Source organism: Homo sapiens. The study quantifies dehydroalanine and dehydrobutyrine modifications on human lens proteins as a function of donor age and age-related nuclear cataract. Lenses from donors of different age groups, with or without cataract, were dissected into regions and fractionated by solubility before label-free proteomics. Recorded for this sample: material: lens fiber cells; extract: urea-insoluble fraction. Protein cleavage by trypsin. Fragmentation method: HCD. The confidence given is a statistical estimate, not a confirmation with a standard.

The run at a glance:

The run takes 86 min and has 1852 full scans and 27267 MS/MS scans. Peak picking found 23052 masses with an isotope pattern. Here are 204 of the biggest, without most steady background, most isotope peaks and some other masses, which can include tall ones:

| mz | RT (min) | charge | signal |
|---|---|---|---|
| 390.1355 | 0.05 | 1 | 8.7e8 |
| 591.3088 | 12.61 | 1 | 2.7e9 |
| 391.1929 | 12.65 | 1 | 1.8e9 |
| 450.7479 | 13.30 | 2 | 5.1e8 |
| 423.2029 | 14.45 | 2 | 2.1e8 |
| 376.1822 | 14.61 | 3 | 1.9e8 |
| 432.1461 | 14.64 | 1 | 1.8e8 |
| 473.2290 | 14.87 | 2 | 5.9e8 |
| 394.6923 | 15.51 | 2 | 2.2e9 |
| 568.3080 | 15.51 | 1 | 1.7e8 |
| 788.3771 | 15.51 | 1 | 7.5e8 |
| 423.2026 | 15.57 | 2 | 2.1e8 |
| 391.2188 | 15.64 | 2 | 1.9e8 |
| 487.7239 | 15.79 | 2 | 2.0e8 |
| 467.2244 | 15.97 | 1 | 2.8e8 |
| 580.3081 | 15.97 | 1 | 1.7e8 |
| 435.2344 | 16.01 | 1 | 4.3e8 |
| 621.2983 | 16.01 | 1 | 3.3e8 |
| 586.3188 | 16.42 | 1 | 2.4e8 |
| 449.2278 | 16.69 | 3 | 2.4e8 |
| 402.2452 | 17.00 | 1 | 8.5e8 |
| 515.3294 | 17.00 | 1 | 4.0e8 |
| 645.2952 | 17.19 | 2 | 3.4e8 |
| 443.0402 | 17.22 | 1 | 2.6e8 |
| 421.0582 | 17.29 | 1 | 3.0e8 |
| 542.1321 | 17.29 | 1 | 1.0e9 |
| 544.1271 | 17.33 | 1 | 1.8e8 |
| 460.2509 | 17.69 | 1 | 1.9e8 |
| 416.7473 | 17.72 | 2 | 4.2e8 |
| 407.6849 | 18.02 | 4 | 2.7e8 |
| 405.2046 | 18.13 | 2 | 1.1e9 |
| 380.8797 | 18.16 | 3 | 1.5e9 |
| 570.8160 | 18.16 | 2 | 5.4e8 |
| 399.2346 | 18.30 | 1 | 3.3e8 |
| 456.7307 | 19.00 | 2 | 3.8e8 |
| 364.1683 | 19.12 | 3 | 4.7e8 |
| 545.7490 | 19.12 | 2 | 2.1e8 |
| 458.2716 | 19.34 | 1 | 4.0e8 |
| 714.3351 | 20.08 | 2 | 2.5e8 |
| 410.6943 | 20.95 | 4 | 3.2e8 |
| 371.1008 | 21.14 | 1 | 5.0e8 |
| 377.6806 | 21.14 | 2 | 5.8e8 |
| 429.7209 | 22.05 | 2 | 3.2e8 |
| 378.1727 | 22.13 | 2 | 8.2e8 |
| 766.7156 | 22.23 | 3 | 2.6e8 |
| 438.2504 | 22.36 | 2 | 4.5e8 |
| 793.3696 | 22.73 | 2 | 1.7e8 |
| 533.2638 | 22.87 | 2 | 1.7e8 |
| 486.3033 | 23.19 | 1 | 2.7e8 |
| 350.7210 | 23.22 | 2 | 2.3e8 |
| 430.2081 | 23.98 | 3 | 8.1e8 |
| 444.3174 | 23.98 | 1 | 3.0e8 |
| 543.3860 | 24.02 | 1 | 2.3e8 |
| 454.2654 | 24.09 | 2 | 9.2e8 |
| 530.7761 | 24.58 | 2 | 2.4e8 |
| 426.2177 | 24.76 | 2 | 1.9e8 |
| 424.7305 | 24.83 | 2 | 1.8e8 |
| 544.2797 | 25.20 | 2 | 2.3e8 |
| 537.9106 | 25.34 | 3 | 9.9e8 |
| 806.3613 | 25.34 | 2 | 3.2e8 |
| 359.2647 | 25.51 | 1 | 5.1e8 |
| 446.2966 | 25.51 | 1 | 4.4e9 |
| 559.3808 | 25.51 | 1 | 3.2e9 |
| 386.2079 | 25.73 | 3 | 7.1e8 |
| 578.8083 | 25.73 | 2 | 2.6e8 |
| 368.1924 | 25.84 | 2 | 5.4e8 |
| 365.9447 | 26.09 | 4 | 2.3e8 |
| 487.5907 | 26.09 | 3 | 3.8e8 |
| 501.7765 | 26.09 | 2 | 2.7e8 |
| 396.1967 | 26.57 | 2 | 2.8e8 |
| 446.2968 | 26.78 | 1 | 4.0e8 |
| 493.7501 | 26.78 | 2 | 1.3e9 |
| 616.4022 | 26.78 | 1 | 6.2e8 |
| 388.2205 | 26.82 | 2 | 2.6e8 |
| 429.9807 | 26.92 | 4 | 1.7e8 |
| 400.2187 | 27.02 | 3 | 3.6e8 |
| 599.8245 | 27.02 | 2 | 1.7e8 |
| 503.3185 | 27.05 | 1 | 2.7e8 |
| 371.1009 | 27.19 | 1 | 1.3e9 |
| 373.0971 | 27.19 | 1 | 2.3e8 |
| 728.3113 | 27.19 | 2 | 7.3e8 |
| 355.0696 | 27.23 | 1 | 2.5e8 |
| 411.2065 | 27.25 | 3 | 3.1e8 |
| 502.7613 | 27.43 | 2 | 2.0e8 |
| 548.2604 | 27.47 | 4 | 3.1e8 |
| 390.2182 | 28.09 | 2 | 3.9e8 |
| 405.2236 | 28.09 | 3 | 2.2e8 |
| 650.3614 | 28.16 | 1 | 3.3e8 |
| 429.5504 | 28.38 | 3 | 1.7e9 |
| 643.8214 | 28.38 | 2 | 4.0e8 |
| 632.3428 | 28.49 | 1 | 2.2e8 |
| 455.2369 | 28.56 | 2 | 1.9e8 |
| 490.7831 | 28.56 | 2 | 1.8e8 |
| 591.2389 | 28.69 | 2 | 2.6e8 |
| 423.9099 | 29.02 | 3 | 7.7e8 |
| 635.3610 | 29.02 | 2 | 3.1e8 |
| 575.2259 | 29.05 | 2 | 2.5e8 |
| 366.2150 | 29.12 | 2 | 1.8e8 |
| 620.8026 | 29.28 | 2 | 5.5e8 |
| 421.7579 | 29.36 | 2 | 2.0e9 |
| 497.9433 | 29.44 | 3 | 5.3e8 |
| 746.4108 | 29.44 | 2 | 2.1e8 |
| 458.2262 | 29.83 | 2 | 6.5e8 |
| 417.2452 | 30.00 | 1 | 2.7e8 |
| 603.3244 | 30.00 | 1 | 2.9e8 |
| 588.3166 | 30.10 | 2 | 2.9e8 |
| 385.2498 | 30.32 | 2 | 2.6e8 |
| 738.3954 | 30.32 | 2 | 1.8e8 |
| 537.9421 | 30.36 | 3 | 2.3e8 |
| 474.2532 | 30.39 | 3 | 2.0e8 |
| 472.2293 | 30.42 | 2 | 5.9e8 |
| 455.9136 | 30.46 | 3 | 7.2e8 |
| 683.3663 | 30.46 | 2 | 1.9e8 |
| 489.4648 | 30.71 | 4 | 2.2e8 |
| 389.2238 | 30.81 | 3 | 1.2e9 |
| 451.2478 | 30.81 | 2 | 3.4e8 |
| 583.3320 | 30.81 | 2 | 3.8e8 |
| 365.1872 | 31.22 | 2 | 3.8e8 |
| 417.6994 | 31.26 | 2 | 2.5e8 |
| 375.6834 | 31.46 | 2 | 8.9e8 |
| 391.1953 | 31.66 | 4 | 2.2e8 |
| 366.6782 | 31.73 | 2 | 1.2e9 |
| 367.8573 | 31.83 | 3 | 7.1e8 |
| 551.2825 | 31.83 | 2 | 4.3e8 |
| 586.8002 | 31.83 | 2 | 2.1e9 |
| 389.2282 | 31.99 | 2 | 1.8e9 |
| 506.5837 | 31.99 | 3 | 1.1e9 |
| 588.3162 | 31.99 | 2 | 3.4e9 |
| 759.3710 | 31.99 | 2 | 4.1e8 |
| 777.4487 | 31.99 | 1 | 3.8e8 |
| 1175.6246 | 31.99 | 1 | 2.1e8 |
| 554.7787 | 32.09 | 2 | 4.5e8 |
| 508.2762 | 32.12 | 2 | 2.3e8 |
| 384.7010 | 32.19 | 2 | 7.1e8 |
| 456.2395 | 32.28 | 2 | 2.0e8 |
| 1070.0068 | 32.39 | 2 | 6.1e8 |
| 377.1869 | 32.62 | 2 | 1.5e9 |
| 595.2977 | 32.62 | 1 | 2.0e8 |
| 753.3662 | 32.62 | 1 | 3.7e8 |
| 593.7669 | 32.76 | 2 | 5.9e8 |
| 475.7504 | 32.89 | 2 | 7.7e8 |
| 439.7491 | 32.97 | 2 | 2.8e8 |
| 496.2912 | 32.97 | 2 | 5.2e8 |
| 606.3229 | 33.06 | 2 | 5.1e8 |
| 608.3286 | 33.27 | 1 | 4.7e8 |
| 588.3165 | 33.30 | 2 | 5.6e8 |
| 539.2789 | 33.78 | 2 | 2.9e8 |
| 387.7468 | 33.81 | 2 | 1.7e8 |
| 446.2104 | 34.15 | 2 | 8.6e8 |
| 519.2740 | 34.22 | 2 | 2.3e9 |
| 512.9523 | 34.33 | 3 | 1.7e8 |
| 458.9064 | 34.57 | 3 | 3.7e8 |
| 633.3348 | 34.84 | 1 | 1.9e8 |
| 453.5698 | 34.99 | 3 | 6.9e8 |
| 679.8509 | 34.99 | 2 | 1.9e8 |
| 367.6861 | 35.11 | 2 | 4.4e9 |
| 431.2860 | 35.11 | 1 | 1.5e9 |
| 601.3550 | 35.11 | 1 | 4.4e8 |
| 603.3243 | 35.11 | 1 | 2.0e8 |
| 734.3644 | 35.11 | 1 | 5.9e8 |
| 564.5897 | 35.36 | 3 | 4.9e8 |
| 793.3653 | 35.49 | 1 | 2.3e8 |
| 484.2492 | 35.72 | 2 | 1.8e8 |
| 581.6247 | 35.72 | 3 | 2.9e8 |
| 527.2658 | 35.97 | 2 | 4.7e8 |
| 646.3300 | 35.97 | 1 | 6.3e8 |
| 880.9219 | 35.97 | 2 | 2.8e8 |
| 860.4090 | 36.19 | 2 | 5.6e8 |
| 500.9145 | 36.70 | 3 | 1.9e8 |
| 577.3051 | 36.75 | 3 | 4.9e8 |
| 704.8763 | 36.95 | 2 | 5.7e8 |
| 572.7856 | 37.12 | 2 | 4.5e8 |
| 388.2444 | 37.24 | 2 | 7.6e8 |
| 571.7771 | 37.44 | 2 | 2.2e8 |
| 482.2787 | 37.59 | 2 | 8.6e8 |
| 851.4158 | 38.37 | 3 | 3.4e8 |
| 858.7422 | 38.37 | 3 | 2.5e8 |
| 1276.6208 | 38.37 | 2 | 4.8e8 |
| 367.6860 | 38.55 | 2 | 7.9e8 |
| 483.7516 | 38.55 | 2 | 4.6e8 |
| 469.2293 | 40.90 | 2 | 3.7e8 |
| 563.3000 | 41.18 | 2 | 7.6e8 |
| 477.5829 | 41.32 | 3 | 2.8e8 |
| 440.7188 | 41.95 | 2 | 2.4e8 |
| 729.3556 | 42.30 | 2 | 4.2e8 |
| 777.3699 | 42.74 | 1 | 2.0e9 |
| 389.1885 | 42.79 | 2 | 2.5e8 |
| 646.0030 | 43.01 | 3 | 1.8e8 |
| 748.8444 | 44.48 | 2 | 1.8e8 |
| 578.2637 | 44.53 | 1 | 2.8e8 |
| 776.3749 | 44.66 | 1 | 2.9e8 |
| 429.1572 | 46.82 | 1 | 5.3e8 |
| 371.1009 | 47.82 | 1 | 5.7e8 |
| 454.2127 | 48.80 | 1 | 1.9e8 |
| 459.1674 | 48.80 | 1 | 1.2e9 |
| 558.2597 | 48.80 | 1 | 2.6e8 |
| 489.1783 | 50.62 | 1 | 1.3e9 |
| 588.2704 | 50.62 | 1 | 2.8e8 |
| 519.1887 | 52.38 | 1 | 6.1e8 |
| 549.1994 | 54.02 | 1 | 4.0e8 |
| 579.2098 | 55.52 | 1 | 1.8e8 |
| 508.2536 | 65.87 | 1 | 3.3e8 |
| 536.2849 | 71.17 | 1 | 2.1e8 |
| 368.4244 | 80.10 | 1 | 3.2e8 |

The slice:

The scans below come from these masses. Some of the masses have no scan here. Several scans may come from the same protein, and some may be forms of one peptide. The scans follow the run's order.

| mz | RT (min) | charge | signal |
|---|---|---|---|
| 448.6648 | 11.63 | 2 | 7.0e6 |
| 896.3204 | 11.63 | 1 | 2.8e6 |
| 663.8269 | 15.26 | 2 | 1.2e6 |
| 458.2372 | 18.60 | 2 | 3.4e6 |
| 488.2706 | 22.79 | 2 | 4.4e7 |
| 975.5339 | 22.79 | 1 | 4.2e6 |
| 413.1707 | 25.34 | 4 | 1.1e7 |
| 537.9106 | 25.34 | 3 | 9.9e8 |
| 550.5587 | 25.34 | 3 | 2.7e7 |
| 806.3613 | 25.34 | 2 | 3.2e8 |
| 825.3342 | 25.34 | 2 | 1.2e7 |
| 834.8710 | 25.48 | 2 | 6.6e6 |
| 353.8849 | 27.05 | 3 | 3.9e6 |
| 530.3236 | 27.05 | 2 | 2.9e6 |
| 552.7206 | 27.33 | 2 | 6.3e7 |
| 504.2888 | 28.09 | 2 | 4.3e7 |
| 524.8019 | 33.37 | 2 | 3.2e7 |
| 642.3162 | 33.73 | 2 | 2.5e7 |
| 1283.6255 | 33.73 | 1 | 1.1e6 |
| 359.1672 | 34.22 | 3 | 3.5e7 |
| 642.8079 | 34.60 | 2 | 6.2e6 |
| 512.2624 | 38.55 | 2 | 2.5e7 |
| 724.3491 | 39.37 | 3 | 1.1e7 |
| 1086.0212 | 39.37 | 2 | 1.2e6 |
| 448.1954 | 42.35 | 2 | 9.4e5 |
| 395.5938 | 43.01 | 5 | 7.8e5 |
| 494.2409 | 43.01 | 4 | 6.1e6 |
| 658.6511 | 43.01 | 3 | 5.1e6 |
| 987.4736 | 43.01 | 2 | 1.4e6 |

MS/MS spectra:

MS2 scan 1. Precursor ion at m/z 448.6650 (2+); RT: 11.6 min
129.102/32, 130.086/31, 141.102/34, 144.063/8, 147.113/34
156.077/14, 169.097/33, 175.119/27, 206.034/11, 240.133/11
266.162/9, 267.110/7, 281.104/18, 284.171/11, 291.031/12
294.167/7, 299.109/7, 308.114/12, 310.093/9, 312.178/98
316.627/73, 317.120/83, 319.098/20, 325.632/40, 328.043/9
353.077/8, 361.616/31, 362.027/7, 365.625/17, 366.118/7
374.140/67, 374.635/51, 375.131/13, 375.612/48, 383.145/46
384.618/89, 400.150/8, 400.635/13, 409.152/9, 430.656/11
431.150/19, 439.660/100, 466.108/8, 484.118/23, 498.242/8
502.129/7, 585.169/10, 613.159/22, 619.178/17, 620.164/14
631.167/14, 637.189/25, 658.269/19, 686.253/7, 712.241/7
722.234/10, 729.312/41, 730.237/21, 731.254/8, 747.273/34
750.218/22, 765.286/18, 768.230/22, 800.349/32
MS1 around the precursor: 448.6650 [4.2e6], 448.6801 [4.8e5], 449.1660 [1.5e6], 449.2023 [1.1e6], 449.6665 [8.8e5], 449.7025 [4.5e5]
Sequences that fit:
- MDAQEHK, carrying a calcium ion in place of two protons (+37.947 Da) at an undetermined site [85%]
From: Beta-crystallin B1 (CRYBB1, P53674)
Peak annotations:
129.102: y1-H2O
130.086: y1-NH3
147.113: y1
266.162: y2-H2O
284.171: y2
316.627: y5-H2O 2+
317.120: y5-NH3 2+
325.632: y5 2+
374.140: y6-H2O 2+
374.635: y6-NH3 2+
375.612: b6 2+
383.145: y6 2+
439.660: precursor-H2O 2+
585.169: a5
613.159: b5
747.273: y6-H2O
750.218: b6
765.286: y6

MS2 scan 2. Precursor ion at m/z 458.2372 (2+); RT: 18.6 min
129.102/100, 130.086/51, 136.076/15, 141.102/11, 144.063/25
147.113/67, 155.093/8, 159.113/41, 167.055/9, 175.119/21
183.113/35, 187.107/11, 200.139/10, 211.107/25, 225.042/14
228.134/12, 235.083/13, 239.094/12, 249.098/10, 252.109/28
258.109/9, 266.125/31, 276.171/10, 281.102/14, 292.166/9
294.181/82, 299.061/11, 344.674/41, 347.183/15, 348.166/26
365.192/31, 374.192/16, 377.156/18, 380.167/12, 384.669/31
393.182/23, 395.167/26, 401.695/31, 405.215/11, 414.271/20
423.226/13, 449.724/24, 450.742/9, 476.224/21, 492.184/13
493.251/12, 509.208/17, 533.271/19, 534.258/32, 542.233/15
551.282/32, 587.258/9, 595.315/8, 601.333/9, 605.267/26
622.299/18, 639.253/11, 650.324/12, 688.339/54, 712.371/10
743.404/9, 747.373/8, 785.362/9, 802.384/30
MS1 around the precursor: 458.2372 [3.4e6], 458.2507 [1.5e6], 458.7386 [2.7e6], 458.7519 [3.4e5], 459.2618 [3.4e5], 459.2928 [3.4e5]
Sequences that fit:
- LNHQEFK [99%]
From: Spectrin alpha chain, non-erythrocytic 1 (SPTAN1, Q13813)
Peak annotations:
129.102: y1-H2O
130.086: y1-NH3
147.113: y1
200.139: a2
211.107: b2-NH3
228.134: b2
252.109: int NH
258.109: int QE
266.125: int HQ
276.171: y2-H2O
294.181: y2
344.674: y5 2+
347.183: b3-H2O
348.166: b3-NH3
365.192: b3
377.156: int HQE-H2O
380.167: int NHQ
393.182: y6-NH3 2+
395.167: int HQE
401.695: y6 2+
405.215: y3-H2O
423.226: y3
449.724: precursor-NH3 2+
476.224: b4-NH3
493.251: b4
509.208: int NHQE
533.271: y4-H2O
534.258: y4-NH3
542.233: int HQEF
551.282: y4
605.267: b5-NH3
622.299: b5
688.339: y5
785.362: y6-NH3
802.384: y6

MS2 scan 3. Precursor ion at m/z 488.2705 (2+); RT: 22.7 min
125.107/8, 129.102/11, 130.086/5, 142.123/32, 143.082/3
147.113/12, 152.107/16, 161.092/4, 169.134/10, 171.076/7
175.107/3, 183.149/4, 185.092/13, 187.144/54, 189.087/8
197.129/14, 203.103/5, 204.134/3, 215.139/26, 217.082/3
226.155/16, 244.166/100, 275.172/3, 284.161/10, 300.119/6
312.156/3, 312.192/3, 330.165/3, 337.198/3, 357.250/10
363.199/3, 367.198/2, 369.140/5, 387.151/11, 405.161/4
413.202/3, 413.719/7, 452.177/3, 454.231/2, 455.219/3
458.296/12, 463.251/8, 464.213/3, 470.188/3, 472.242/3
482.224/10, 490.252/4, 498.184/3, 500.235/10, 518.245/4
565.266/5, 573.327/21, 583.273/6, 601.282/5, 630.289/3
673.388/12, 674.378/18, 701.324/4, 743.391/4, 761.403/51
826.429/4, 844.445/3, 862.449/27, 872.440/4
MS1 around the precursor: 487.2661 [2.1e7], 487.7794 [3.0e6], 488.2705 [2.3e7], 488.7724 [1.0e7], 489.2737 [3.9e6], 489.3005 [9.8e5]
Sequences that fit:
- LTSTDTIPK [99%]
From: Protein 4.1 (EPB41, P11171)
Peak annotations:
129.102: y1-H2O
130.086: y1-NH3
147.113: y1
161.092: int TS-CO
171.076: int TS-H2O
187.144: a2
189.087: int TS
197.129: b2-H2O
215.139: b2
217.082: int TD
226.155: y2-H2O
244.166: y2
284.161: b3-H2O
312.156: int DTI-H2O
312.192: int TIP
330.165: int DTI
357.250: y3
405.161: int TSTD
458.296: y4
490.252: a5
500.235: b5-H2O
518.245: b5
573.327: y5
601.282: b6-H2O
674.378: y6
743.391: y7-H2O
761.403: y7
844.445: y8-H2O
862.449: y8

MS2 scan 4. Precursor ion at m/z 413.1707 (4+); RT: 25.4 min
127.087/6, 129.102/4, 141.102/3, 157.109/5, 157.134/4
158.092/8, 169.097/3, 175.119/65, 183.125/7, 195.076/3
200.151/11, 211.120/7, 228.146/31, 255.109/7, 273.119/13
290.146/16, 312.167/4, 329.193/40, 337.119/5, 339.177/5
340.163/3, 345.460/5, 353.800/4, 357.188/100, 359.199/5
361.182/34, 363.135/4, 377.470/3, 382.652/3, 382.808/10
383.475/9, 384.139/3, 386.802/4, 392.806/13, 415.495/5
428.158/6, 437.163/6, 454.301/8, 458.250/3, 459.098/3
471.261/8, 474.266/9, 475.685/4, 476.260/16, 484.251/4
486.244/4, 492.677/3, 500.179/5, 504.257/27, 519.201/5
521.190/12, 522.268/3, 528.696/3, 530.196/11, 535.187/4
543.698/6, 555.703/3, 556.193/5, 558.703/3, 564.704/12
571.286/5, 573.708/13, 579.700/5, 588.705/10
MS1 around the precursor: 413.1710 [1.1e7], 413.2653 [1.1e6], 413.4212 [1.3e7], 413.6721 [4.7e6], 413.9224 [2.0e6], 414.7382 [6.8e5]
Sequences that fit:
- RAEFSGEC(cam)SNLADR plus a calcium ion in place of two protons (+37.947 Da), site not determined [90%]
From: Beta-crystallin B1 (CRYBB1, P53674)
Peak annotations:
157.109: y1-H2O
158.092: y1-NH3
175.119: y1
200.151: a2
211.120: b2-NH3
228.146: b2
273.119: y2-NH3
290.146: y2
329.193: a3
339.177: b3-H2O
340.163: b3-NH3
357.188: b3
361.182: y3
474.266: y4
476.260: a4
486.244: b4-H2O
492.677: y8-H2O 2+
504.257: b4
521.190: y9-H2O 2+
530.196: y9 2+
564.704: y10-H2O 2+
571.286: y5-NH3
573.708: y10 2+
579.700: b10-H2O 2+
588.705: b10 2+

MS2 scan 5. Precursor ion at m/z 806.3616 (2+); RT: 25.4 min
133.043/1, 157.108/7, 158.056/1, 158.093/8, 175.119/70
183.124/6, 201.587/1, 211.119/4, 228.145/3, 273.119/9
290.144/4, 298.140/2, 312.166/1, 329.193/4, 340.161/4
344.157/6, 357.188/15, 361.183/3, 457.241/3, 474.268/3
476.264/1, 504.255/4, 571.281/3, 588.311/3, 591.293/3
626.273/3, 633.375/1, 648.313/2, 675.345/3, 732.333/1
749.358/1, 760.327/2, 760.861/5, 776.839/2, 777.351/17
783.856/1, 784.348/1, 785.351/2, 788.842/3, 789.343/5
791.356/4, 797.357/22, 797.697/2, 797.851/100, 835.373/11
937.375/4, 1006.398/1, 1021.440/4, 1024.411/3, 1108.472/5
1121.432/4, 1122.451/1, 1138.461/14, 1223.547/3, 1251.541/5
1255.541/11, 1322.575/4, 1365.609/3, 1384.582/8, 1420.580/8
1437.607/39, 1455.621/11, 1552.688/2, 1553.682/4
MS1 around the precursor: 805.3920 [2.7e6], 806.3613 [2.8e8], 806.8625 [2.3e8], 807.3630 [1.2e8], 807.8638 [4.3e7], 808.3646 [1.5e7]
Against scan 4, the neutral mass is about 37.95 Da lighter. Shared peaks include that scan's b2, b3, b4, y1, y2, y3 and y4.
Sequences that fit:
- RAEFSGEC(cam)SNLADR [99%]
From: Beta-crystallin B1 (CRYBB1, P53674)
Peak annotations:
133.043: Imm-C(cam)
157.108: y1-H2O
158.093: y1-NH3
175.119: y1
211.119: b2-NH3
228.145: b2
273.119: y2-NH3
290.144: y2
329.193: a3
340.161: b3-NH3
344.157: y3-NH3
357.188: b3
361.183: y3
457.241: y4-NH3
474.268: y4
476.264: a4
504.255: b4
571.281: y5-NH3
588.311: y5
591.293: b5
626.273: b11 2+
648.313: b6
675.345: y6
749.358: a7
760.327: b7-NH3
777.351: b7
797.357: precursor-H2O 2+
797.851: precursor-NH3 2+
835.373: y7
937.375: b8
1006.398: b9-H2O
1021.440: y9
1024.411: b9
1108.472: y10
1121.432: b10-NH3
1138.461: b10
1223.547: a11
1251.541: b11
1255.541: y11
1322.575: b12
1384.582: y12
1420.580: b13-NH3
1437.607: b13
1455.621: y13

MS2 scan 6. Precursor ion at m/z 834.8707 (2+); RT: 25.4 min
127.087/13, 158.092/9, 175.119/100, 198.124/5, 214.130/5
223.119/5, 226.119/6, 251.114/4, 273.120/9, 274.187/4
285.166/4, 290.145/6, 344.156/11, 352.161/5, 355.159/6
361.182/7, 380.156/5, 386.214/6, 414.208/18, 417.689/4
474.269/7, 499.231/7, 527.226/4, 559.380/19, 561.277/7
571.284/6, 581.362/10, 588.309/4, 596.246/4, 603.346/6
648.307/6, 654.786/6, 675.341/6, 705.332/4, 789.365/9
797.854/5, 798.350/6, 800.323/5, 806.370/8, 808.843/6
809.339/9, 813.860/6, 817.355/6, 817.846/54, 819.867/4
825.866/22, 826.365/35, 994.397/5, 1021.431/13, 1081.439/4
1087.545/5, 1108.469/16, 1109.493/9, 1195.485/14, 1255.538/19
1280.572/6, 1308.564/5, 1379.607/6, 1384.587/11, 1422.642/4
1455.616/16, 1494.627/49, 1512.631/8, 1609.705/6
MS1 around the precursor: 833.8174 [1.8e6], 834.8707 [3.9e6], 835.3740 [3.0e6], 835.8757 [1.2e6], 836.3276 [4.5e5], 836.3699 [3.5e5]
Relative to scan 5, this peptide measures about 57.02 Da heavier. Shared peaks include that scan's y4, y5, y6, y9, y10, y11, y12 and y13. Moved by the same mass: that scan's b2 to 285.166, b3 to 414.208, b4 to 561.277, b5 to 648.307, b6 to 705.332.
Sequences that fit:
- (cam)-RAEFSGEC(cam)SNLADR [85%]
From: Beta-crystallin B1 (CRYBB1, P53674)
Peak annotations:
158.092: y1-NH3
175.119: y1
214.130: b1
273.120: y2-NH3
285.166: b2
290.145: y2
344.156: y3-NH3
361.182: y3
386.214: a3
414.208: b3
417.689: b7 2+
474.269: y4
561.277: b4
571.284: y5-NH3
588.309: y5
648.307: b5
654.786: b11 2+
675.341: y6
705.332: b6
817.355: b7-NH3
825.866: precursor-H2O 2+
826.365: precursor-NH3 2+
994.397: b8
1021.431: y9
1081.439: b9
1108.469: y10
1195.485: b10
1255.538: y11
1280.572: a11
1308.564: b11
1379.607: b12
1384.587: y12
1455.616: y13
1494.627: b13

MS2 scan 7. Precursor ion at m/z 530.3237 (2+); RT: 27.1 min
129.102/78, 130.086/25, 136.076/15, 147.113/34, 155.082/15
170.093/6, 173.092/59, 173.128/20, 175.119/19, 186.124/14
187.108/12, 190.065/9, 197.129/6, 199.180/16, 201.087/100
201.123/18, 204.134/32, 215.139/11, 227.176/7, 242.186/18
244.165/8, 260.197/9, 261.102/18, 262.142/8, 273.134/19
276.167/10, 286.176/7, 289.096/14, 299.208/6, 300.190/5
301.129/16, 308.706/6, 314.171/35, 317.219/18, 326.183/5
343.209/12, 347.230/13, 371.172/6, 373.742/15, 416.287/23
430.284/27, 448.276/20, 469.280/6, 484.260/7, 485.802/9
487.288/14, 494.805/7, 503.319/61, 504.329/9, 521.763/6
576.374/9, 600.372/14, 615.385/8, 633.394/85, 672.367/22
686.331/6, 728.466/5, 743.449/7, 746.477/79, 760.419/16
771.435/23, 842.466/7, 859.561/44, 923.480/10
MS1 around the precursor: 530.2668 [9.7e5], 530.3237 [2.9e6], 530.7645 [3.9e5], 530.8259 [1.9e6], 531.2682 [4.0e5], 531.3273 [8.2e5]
Sequences that fit:
- AEILGKTSLK [99%]
From: Junctional adhesion molecule C (JAM3, Q9BX67)
Peak annotations:
129.102: y1-H2O
130.086: y1-NH3
147.113: y1
173.092: a2
173.128: int SL-CO
186.124: int GK
199.180: int IL-CO
201.087: b2
201.123: int SL
227.176: int IL
242.186: y2-H2O
260.197: y2
286.176: a3
299.208: int LGK
314.171: b3
347.230: y3
373.742: y7 2+
430.284: y8 2+
448.276: y4
485.802: y9-H2O 2+
494.805: y9 2+
576.374: y5
615.385: y6-H2O
633.394: y6
728.466: y7-H2O
746.477: y7
859.561: y8

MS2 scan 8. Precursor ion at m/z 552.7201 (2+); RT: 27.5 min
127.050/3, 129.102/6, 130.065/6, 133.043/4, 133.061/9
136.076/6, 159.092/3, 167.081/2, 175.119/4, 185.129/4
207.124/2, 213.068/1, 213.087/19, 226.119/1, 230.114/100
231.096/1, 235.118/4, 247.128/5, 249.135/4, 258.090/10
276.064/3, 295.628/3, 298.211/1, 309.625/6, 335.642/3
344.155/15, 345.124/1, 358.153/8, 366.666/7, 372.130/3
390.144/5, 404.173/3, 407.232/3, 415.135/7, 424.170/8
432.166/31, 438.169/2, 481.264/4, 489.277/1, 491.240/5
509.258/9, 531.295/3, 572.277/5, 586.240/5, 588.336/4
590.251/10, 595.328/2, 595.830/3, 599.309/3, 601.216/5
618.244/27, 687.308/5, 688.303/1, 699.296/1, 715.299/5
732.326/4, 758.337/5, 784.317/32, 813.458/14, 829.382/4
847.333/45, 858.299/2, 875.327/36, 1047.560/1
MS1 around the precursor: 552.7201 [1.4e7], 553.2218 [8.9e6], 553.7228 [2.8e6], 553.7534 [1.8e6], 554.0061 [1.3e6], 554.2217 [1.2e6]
Sequences that fit: unassigned

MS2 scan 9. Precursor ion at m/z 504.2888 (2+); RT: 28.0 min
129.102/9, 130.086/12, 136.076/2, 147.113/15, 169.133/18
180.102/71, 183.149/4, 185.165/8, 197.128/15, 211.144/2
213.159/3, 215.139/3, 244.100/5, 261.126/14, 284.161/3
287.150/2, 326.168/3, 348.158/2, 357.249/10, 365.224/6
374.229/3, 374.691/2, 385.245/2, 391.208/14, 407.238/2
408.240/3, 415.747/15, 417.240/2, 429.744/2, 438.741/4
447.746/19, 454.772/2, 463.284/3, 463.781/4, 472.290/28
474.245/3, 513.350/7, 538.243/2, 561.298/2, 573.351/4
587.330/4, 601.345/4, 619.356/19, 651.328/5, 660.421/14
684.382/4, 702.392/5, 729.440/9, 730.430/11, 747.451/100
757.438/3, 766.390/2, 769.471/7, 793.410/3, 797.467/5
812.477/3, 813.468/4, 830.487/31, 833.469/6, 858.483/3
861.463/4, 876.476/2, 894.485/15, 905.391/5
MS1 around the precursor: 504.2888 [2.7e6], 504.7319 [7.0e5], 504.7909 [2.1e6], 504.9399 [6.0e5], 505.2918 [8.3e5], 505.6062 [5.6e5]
Sequences that fit:
- LM(ox)SFRPIK [99%]
From: Beta-crystallin B1 (CRYBB1, P53674)
Peak annotations:
129.102: y1-H2O
130.086: y1-NH3
147.113: y1
183.149: int PI-CO
197.128: b2-CH4SO
211.144: int PI
261.126: b2
284.161: b3-CH4SO
326.168: b5 2+
348.158: b3
357.249: y3
365.224: y6-H2O 2+
374.229: y6 2+
374.691: b6 2+
391.208: int SFR
415.747: y7-CH4SO 2+
438.741: y7-H2O 2+
447.746: y7 2+
472.290: precursor-CH4SO 2+
513.350: y4
538.243: int M(ox)SFR
587.330: b5-CH4SO
651.328: b5
660.421: y5
684.382: b6-CH4SO
729.440: y6-H2O
730.430: y6-NH3
747.451: y6
797.467: b7-CH4SO
830.487: y7-CH4SO
833.469: a7
861.463: b7
876.476: y7-H2O
894.485: y7

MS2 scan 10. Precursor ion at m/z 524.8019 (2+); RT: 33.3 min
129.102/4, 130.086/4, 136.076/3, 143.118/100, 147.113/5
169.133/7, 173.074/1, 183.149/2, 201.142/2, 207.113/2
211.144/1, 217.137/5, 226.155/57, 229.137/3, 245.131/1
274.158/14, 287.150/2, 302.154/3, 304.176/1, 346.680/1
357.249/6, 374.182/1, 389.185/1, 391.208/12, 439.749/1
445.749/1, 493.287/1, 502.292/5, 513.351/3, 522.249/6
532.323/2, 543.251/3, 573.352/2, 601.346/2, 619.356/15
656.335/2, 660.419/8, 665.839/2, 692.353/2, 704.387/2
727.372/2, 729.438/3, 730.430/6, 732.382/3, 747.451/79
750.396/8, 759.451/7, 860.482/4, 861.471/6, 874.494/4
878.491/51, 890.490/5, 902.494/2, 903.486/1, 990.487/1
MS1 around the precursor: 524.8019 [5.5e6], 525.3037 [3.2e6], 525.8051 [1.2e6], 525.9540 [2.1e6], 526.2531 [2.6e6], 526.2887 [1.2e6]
Compared with scan 9, the neutral mass is about 41.03 Da heavier. Recurring here: scan 9's y1, y3, y4, y5 and y6. Shifted by that mass, divided by the ion's charge: scan 9's b2 to 302.154, b3 to 389.185, b5 to 692.353, b5 2+ to 346.680, b7 to 902.494.
Sequences that fit:
- (cam)-LMSFRPIK [80%]
From: Beta-crystallin B1 (CRYBB1, P53674), if the peptide is right
Peak annotations:
129.102: y1-H2O
130.086: y1-NH3
143.118: a1
147.113: y1
183.149: int PI-CO
211.144: int PI
274.158: a2
302.154: b2
304.176: int FR
346.680: b5 2+
357.249: y3
389.185: b3
391.208: int SFR
439.749: y7 2+
513.351: y4
522.249: int MSFR
660.419: y5
692.353: b5
729.438: y6-H2O
730.430: y6-NH3
747.451: y6
860.482: y7-H2O
861.471: y7-NH3
874.494: a7
878.491: y7
902.494: b7

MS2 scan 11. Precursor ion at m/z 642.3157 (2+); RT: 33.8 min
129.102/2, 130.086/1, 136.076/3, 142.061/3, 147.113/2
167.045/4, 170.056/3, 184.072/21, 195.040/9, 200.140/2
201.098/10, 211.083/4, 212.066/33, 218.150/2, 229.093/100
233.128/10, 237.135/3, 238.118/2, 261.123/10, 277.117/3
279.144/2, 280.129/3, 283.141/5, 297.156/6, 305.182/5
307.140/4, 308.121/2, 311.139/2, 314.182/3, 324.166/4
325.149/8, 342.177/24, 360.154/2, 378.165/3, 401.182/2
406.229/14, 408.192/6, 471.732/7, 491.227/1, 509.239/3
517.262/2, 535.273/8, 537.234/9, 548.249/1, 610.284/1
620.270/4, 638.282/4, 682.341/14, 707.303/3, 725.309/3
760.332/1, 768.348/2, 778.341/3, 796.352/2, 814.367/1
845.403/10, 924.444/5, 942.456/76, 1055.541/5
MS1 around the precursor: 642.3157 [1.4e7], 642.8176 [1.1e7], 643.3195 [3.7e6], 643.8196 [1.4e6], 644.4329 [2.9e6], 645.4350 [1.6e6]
Sequences that fit:
- NNIPYFETSAK [99%]
From: Ras-related protein Rab-7a (RAB7A, P51149)
Peak annotations:
129.102: y1-H2O
130.086: y1-NH3
136.076: Imm-Y
147.113: y1
200.140: y2-H2O
201.098: a2
211.083: b2-H2O
212.066: b2-NH3
218.150: y2
229.093: b2
233.128: int PY-CO
261.123: int PY
277.117: int FE
305.182: y3
311.139: int YF
314.182: a3
324.166: b3-H2O
325.149: b3-NH3
342.177: b3
360.154: int FET-H2O
378.165: int FET
406.229: y4
408.192: int PYF
471.732: y8 2+
517.262: y5-H2O
535.273: y5
537.234: int PYFE
638.282: int PYFET
682.341: y6
725.309: int PYFETS
845.403: y7
924.444: y8-H2O
942.456: y8
1055.541: y9

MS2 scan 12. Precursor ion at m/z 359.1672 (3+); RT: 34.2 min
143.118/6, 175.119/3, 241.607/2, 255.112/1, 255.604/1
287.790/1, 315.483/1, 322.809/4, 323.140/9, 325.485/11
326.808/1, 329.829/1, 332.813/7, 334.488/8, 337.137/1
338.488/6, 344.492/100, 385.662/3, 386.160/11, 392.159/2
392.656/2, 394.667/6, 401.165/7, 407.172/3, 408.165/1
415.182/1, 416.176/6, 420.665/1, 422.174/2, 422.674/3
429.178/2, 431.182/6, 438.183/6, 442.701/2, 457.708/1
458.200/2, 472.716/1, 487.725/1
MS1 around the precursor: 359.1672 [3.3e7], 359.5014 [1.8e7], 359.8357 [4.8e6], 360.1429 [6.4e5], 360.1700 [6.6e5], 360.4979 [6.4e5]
Sequences that fit: no peptide assigned

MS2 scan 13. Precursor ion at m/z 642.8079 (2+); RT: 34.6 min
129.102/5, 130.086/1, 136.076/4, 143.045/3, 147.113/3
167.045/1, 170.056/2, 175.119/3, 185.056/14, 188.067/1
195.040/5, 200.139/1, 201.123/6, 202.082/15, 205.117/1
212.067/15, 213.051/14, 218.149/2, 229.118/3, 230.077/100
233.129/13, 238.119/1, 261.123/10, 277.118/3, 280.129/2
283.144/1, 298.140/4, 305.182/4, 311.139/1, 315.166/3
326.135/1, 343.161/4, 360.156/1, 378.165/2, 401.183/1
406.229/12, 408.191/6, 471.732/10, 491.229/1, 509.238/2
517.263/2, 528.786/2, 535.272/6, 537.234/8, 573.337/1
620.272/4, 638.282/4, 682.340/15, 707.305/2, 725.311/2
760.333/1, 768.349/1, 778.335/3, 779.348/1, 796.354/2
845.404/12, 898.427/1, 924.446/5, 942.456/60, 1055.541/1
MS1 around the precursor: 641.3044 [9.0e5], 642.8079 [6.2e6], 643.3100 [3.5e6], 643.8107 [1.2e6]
Against scan 11, the neutral mass is about 0.98 Da heavier. The peaks in common include scan 11's y3, y4, y5, y6, y7, y8, y8 2+ and y9. Moved by the same mass: that scan's b2 to 230.077, b3 to 343.161.
Sequences that fit:
- N(deam)NIPYFETSAK [65%]
- NN(deam)IPYFETSAK [30%]
From: Ras-related protein Rab-7a (RAB7A, P51149)
Peak annotations (best match):
129.102: y1-H2O
130.086: y1-NH3
136.076: Imm-Y
147.113: y1
200.139: y2-H2O
201.123: y2-NH3
202.082: a2
212.067: b2-H2O
213.051: b2-NH3
218.149: y2
230.077: b2
233.129: int PY-CO
261.123: int PY
277.118: int FE
283.144: int YF-CO
305.182: y3
311.139: int YF
315.166: a3
326.135: b3-NH3
343.161: b3
360.156: int FET-H2O
378.165: int FET
406.229: y4
408.191: int PYF
471.732: y8 2+
517.263: y5-H2O
535.272: y5
537.234: int PYFE
638.282: int PYFET
682.340: y6
725.311: int PYFETS
845.404: y7
924.446: y8-H2O
942.456: y8
1055.541: y9

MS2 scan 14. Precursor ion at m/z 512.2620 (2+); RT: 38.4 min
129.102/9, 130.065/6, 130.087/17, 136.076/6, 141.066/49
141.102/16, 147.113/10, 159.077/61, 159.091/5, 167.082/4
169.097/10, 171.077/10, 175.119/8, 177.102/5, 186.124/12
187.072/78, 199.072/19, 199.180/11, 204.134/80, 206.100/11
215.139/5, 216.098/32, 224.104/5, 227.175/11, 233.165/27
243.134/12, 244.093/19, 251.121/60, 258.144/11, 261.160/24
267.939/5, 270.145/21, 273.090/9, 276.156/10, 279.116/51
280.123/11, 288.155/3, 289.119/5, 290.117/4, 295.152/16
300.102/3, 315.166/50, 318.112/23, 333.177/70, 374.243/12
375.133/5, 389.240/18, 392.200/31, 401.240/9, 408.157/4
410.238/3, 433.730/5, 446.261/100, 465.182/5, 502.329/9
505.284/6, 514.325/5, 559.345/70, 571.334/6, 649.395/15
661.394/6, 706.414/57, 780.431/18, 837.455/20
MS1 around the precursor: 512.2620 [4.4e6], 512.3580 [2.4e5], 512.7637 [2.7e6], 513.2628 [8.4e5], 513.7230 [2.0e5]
Sequences that fit:
- GEMFILE(cam)K [70%]
From: Beta-crystallin B1 (CRYBB1, P53674), if the peptide is right
Peak annotations:
129.102: y1-H2O
130.087: y1-NH3
147.113: y1
159.077: a2
187.072: b2
199.180: int IL-CO
227.175: int IL
233.165: int FI-CO
251.121: int MF-CO
261.160: int FI
279.116: int MF
290.117: a3
300.102: b3-H2O
315.166: y2-H2O
318.112: b3
333.177: y2
374.243: int FIL
392.200: int MFI
408.157: int EMF
446.261: y3
465.182: b4
505.284: int MFIL
559.345: y4
706.414: y5
837.455: y6

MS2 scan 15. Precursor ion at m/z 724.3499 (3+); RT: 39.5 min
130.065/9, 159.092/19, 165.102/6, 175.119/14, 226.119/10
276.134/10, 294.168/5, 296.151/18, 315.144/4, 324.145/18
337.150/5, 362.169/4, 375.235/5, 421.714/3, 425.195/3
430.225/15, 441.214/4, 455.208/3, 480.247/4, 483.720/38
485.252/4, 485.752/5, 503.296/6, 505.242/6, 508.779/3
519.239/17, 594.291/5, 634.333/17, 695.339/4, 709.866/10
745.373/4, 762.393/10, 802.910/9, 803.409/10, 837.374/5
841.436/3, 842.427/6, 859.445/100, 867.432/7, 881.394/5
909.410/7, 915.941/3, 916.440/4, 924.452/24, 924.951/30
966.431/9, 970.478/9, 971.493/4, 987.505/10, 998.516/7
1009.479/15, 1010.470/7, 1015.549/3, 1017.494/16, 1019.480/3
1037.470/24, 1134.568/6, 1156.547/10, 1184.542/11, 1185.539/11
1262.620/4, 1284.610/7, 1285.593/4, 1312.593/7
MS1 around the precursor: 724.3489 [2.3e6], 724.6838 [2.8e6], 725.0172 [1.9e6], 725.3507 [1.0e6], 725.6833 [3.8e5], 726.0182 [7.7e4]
Sequences that fit:
- RHWNEWGAFQPQMQSLR [99%]
From: Beta-crystallin B1 (CRYBB1, P53674)
Peak annotations:
159.092: Imm-W
175.119: y1
226.119: int QP
276.134: int FQ
294.168: b2
296.151: int HW-CO
315.144: int WGA
324.145: int HW
362.169: b5 2+
375.235: y3
421.714: y7-NH3 2+
430.225: y7 2+
455.208: b6 2+
480.247: b3
483.720: b7 2+
485.252: y8-H2O 2+
485.752: y8-H2O 2+ isotope
503.296: y4
519.239: b8 2+
594.291: b4
634.333: y5
745.373: y6-NH3
762.393: y6
841.436: y7-H2O
842.427: y7-NH3
859.445: y7
909.410: b6
966.431: b7
970.478: y8-NH3
987.505: y8
1009.479: a8
1037.470: b8
1134.568: y9
1156.547: a9
1184.542: b9
1185.539: b9 isotope
1262.620: y11
1284.610: a10
1312.593: b10

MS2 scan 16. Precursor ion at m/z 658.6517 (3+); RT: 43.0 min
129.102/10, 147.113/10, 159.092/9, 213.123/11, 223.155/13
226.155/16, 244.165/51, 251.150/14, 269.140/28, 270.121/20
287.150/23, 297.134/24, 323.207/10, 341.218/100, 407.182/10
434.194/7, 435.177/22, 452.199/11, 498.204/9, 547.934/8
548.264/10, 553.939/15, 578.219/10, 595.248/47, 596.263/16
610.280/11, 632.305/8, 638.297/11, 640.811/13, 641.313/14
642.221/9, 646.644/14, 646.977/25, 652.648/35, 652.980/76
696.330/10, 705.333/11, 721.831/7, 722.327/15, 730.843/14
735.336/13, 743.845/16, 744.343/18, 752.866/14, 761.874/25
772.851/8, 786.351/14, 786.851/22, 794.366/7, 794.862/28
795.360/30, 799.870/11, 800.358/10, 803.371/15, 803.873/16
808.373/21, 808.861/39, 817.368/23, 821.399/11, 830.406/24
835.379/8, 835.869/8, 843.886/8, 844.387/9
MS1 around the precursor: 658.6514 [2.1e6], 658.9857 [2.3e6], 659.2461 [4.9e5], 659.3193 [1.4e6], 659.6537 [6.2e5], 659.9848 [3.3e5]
Sequences that fit:
- QWHLEGSFPVLATEPPK with a calcium ion in place of two protons (+37.947 Da) (unlocalised) [40%]
From: Beta-crystallin B1 (CRYBB1, P53674), if the peptide is right
Peak annotations:
129.102: y1-H2O
147.113: y1
159.092: Imm-W
223.155: int HL-CO
226.155: y2-H2O
244.165: y2
251.150: int HL
287.150: a2
297.134: b2-H2O
323.207: y3-H2O
341.218: y3
434.194: b3-H2O
435.177: b3-NH3
452.199: b3
548.264: b4-NH3
553.939: y15 3+
632.305: y12-NH3 2+
640.811: y12 2+
641.313: y12 2+ isotope
652.648: precursor-H2O 3+
652.980: precursor-NH3 3+
696.330: y13-H2O 2+
705.333: y13 2+
752.866: y14-H2O 2+
761.874: y14 2+
808.861: b14-NH3 2+
817.368: b14 2+
821.399: y15-H2O 2+
830.406: y15 2+

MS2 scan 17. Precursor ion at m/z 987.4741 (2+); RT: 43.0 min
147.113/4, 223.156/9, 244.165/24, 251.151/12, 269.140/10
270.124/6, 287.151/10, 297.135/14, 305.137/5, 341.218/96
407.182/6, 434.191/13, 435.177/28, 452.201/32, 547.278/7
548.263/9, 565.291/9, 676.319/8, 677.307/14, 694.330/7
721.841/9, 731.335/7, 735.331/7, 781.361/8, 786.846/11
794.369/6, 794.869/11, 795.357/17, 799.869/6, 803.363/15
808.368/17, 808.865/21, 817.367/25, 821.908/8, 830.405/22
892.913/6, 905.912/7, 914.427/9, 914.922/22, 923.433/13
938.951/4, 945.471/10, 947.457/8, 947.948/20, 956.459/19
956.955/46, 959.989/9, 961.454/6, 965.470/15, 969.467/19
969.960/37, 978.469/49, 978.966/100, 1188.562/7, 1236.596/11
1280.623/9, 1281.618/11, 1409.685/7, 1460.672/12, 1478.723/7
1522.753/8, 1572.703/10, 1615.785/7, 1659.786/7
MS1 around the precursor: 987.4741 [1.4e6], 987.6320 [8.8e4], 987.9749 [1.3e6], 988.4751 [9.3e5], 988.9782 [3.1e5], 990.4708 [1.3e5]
Sequences that fit:
- QWHLEGSFPVLATEPPK and a calcium ion in place of two protons (+37.947 Da), position not fixed by the fragments [90%]
From: Beta-crystallin B1 (CRYBB1, P53674)
Peak annotations:
147.113: y1
223.156: int HL-CO
244.165: y2
251.151: int HL
287.151: a2
297.135: b2-H2O
341.218: y3
434.191: b3-H2O
435.177: b3-NH3
452.201: b3
547.278: b4-H2O
548.263: b4-NH3
565.291: b4
676.319: b5-H2O
677.307: b5-NH3
694.330: b5
808.368: b14-H2O 2+
808.865: b14-NH3 2+
817.367: b14 2+
821.908: y15-NH3 2+
830.405: y15 2+
905.912: b16-NH3 2+
914.427: b16 2+
914.922: y16-NH3 2+
923.433: y16 2+
978.469: precursor-H2O 2+
978.966: precursor-NH3 2+
1280.623: y12
1281.618: y12 isotope
1409.685: y13
1522.753: y14
1659.786: y15

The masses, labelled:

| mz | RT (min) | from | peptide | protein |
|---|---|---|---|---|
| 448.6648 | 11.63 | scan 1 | MDAQEHK with a calcium ion in place of two protons (+37.947 Da); the site is not settled | CRYBB1 |
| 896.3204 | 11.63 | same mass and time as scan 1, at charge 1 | MDAQEHK + a calcium ion in place of two protons (+37.947 Da) (site open) | CRYBB1 |
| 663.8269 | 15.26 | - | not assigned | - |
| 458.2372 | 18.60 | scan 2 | LNHQEFK | SPTAN1 |
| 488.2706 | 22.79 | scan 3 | LTSTDTIPK | EPB41 |
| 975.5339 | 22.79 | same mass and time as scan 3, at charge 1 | LTSTDTIPK | EPB41 |
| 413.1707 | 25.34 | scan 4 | RAEFSGEC(cam)SNLADR, carrying a calcium ion in place of two protons (+37.947 Da) at an undetermined site | CRYBB1 |
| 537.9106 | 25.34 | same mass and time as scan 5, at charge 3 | RAEFSGEC(cam)SNLADR | CRYBB1 |
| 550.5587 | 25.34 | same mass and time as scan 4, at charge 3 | RAEFSGEC(cam)SNLADR plus a calcium ion in place of two protons (+37.947 Da), site not determined | CRYBB1 |
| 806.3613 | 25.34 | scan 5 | RAEFSGEC(cam)SNLADR | CRYBB1 |
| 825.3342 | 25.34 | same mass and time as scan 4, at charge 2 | RAEFSGEC(cam)SNLADR and a calcium ion in place of two protons (+37.947 Da), position not fixed by the fragments | CRYBB1 |
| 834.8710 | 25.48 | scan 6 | (cam)-RAEFSGEC(cam)SNLADR | CRYBB1 |
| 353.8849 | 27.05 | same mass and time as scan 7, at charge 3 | AEILGKTSLK | JAM3 |
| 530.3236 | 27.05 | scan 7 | AEILGKTSLK | JAM3 |
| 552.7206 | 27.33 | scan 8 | not assigned | - |
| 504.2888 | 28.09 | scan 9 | LM(ox)SFRPIK | CRYBB1 |
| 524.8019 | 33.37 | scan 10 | (cam)-LMSFRPIK (uncertain) | CRYBB1, if the peptide is right |
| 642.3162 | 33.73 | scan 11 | NNIPYFETSAK | RAB7A |
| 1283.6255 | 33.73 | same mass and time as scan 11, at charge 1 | NNIPYFETSAK | RAB7A |
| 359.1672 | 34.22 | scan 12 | not assigned | - |
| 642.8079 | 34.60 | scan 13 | N(deam)NIPYFETSAK (site uncertain) | RAB7A |
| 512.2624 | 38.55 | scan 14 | GEMFILE(cam)K (uncertain) | CRYBB1, if the peptide is right |
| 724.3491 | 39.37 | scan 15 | RHWNEWGAFQPQMQSLR | CRYBB1 |
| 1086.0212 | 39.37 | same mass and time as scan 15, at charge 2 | RHWNEWGAFQPQMQSLR | CRYBB1 |
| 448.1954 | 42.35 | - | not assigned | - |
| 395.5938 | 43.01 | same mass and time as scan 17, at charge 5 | QWHLEGSFPVLATEPPK with a calcium ion in place of two protons (+37.947 Da) (unlocalised) | CRYBB1 |
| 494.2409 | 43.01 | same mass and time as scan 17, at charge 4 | QWHLEGSFPVLATEPPK, carrying a calcium ion in place of two protons (+37.947 Da) at an undetermined site | CRYBB1 |
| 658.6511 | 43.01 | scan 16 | QWHLEGSFPVLATEPPK plus a calcium ion in place of two protons (+37.947 Da), site not determined (only a guess) | CRYBB1, if the peptide is right |
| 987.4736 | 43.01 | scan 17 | QWHLEGSFPVLATEPPK and a calcium ion in place of two protons (+37.947 Da), position not fixed by the fragments | CRYBB1 |

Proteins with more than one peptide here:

- Scans 1, 4, 5, 6, 9, 15 and 17: 5 peptides of Beta-crystallin B1 (CRYBB1, P53674). These scans cover residues 73-86, 136-150, 214-230 and 236-252 of its 252 residues. Scans 10, 14 and 16 may belong here too.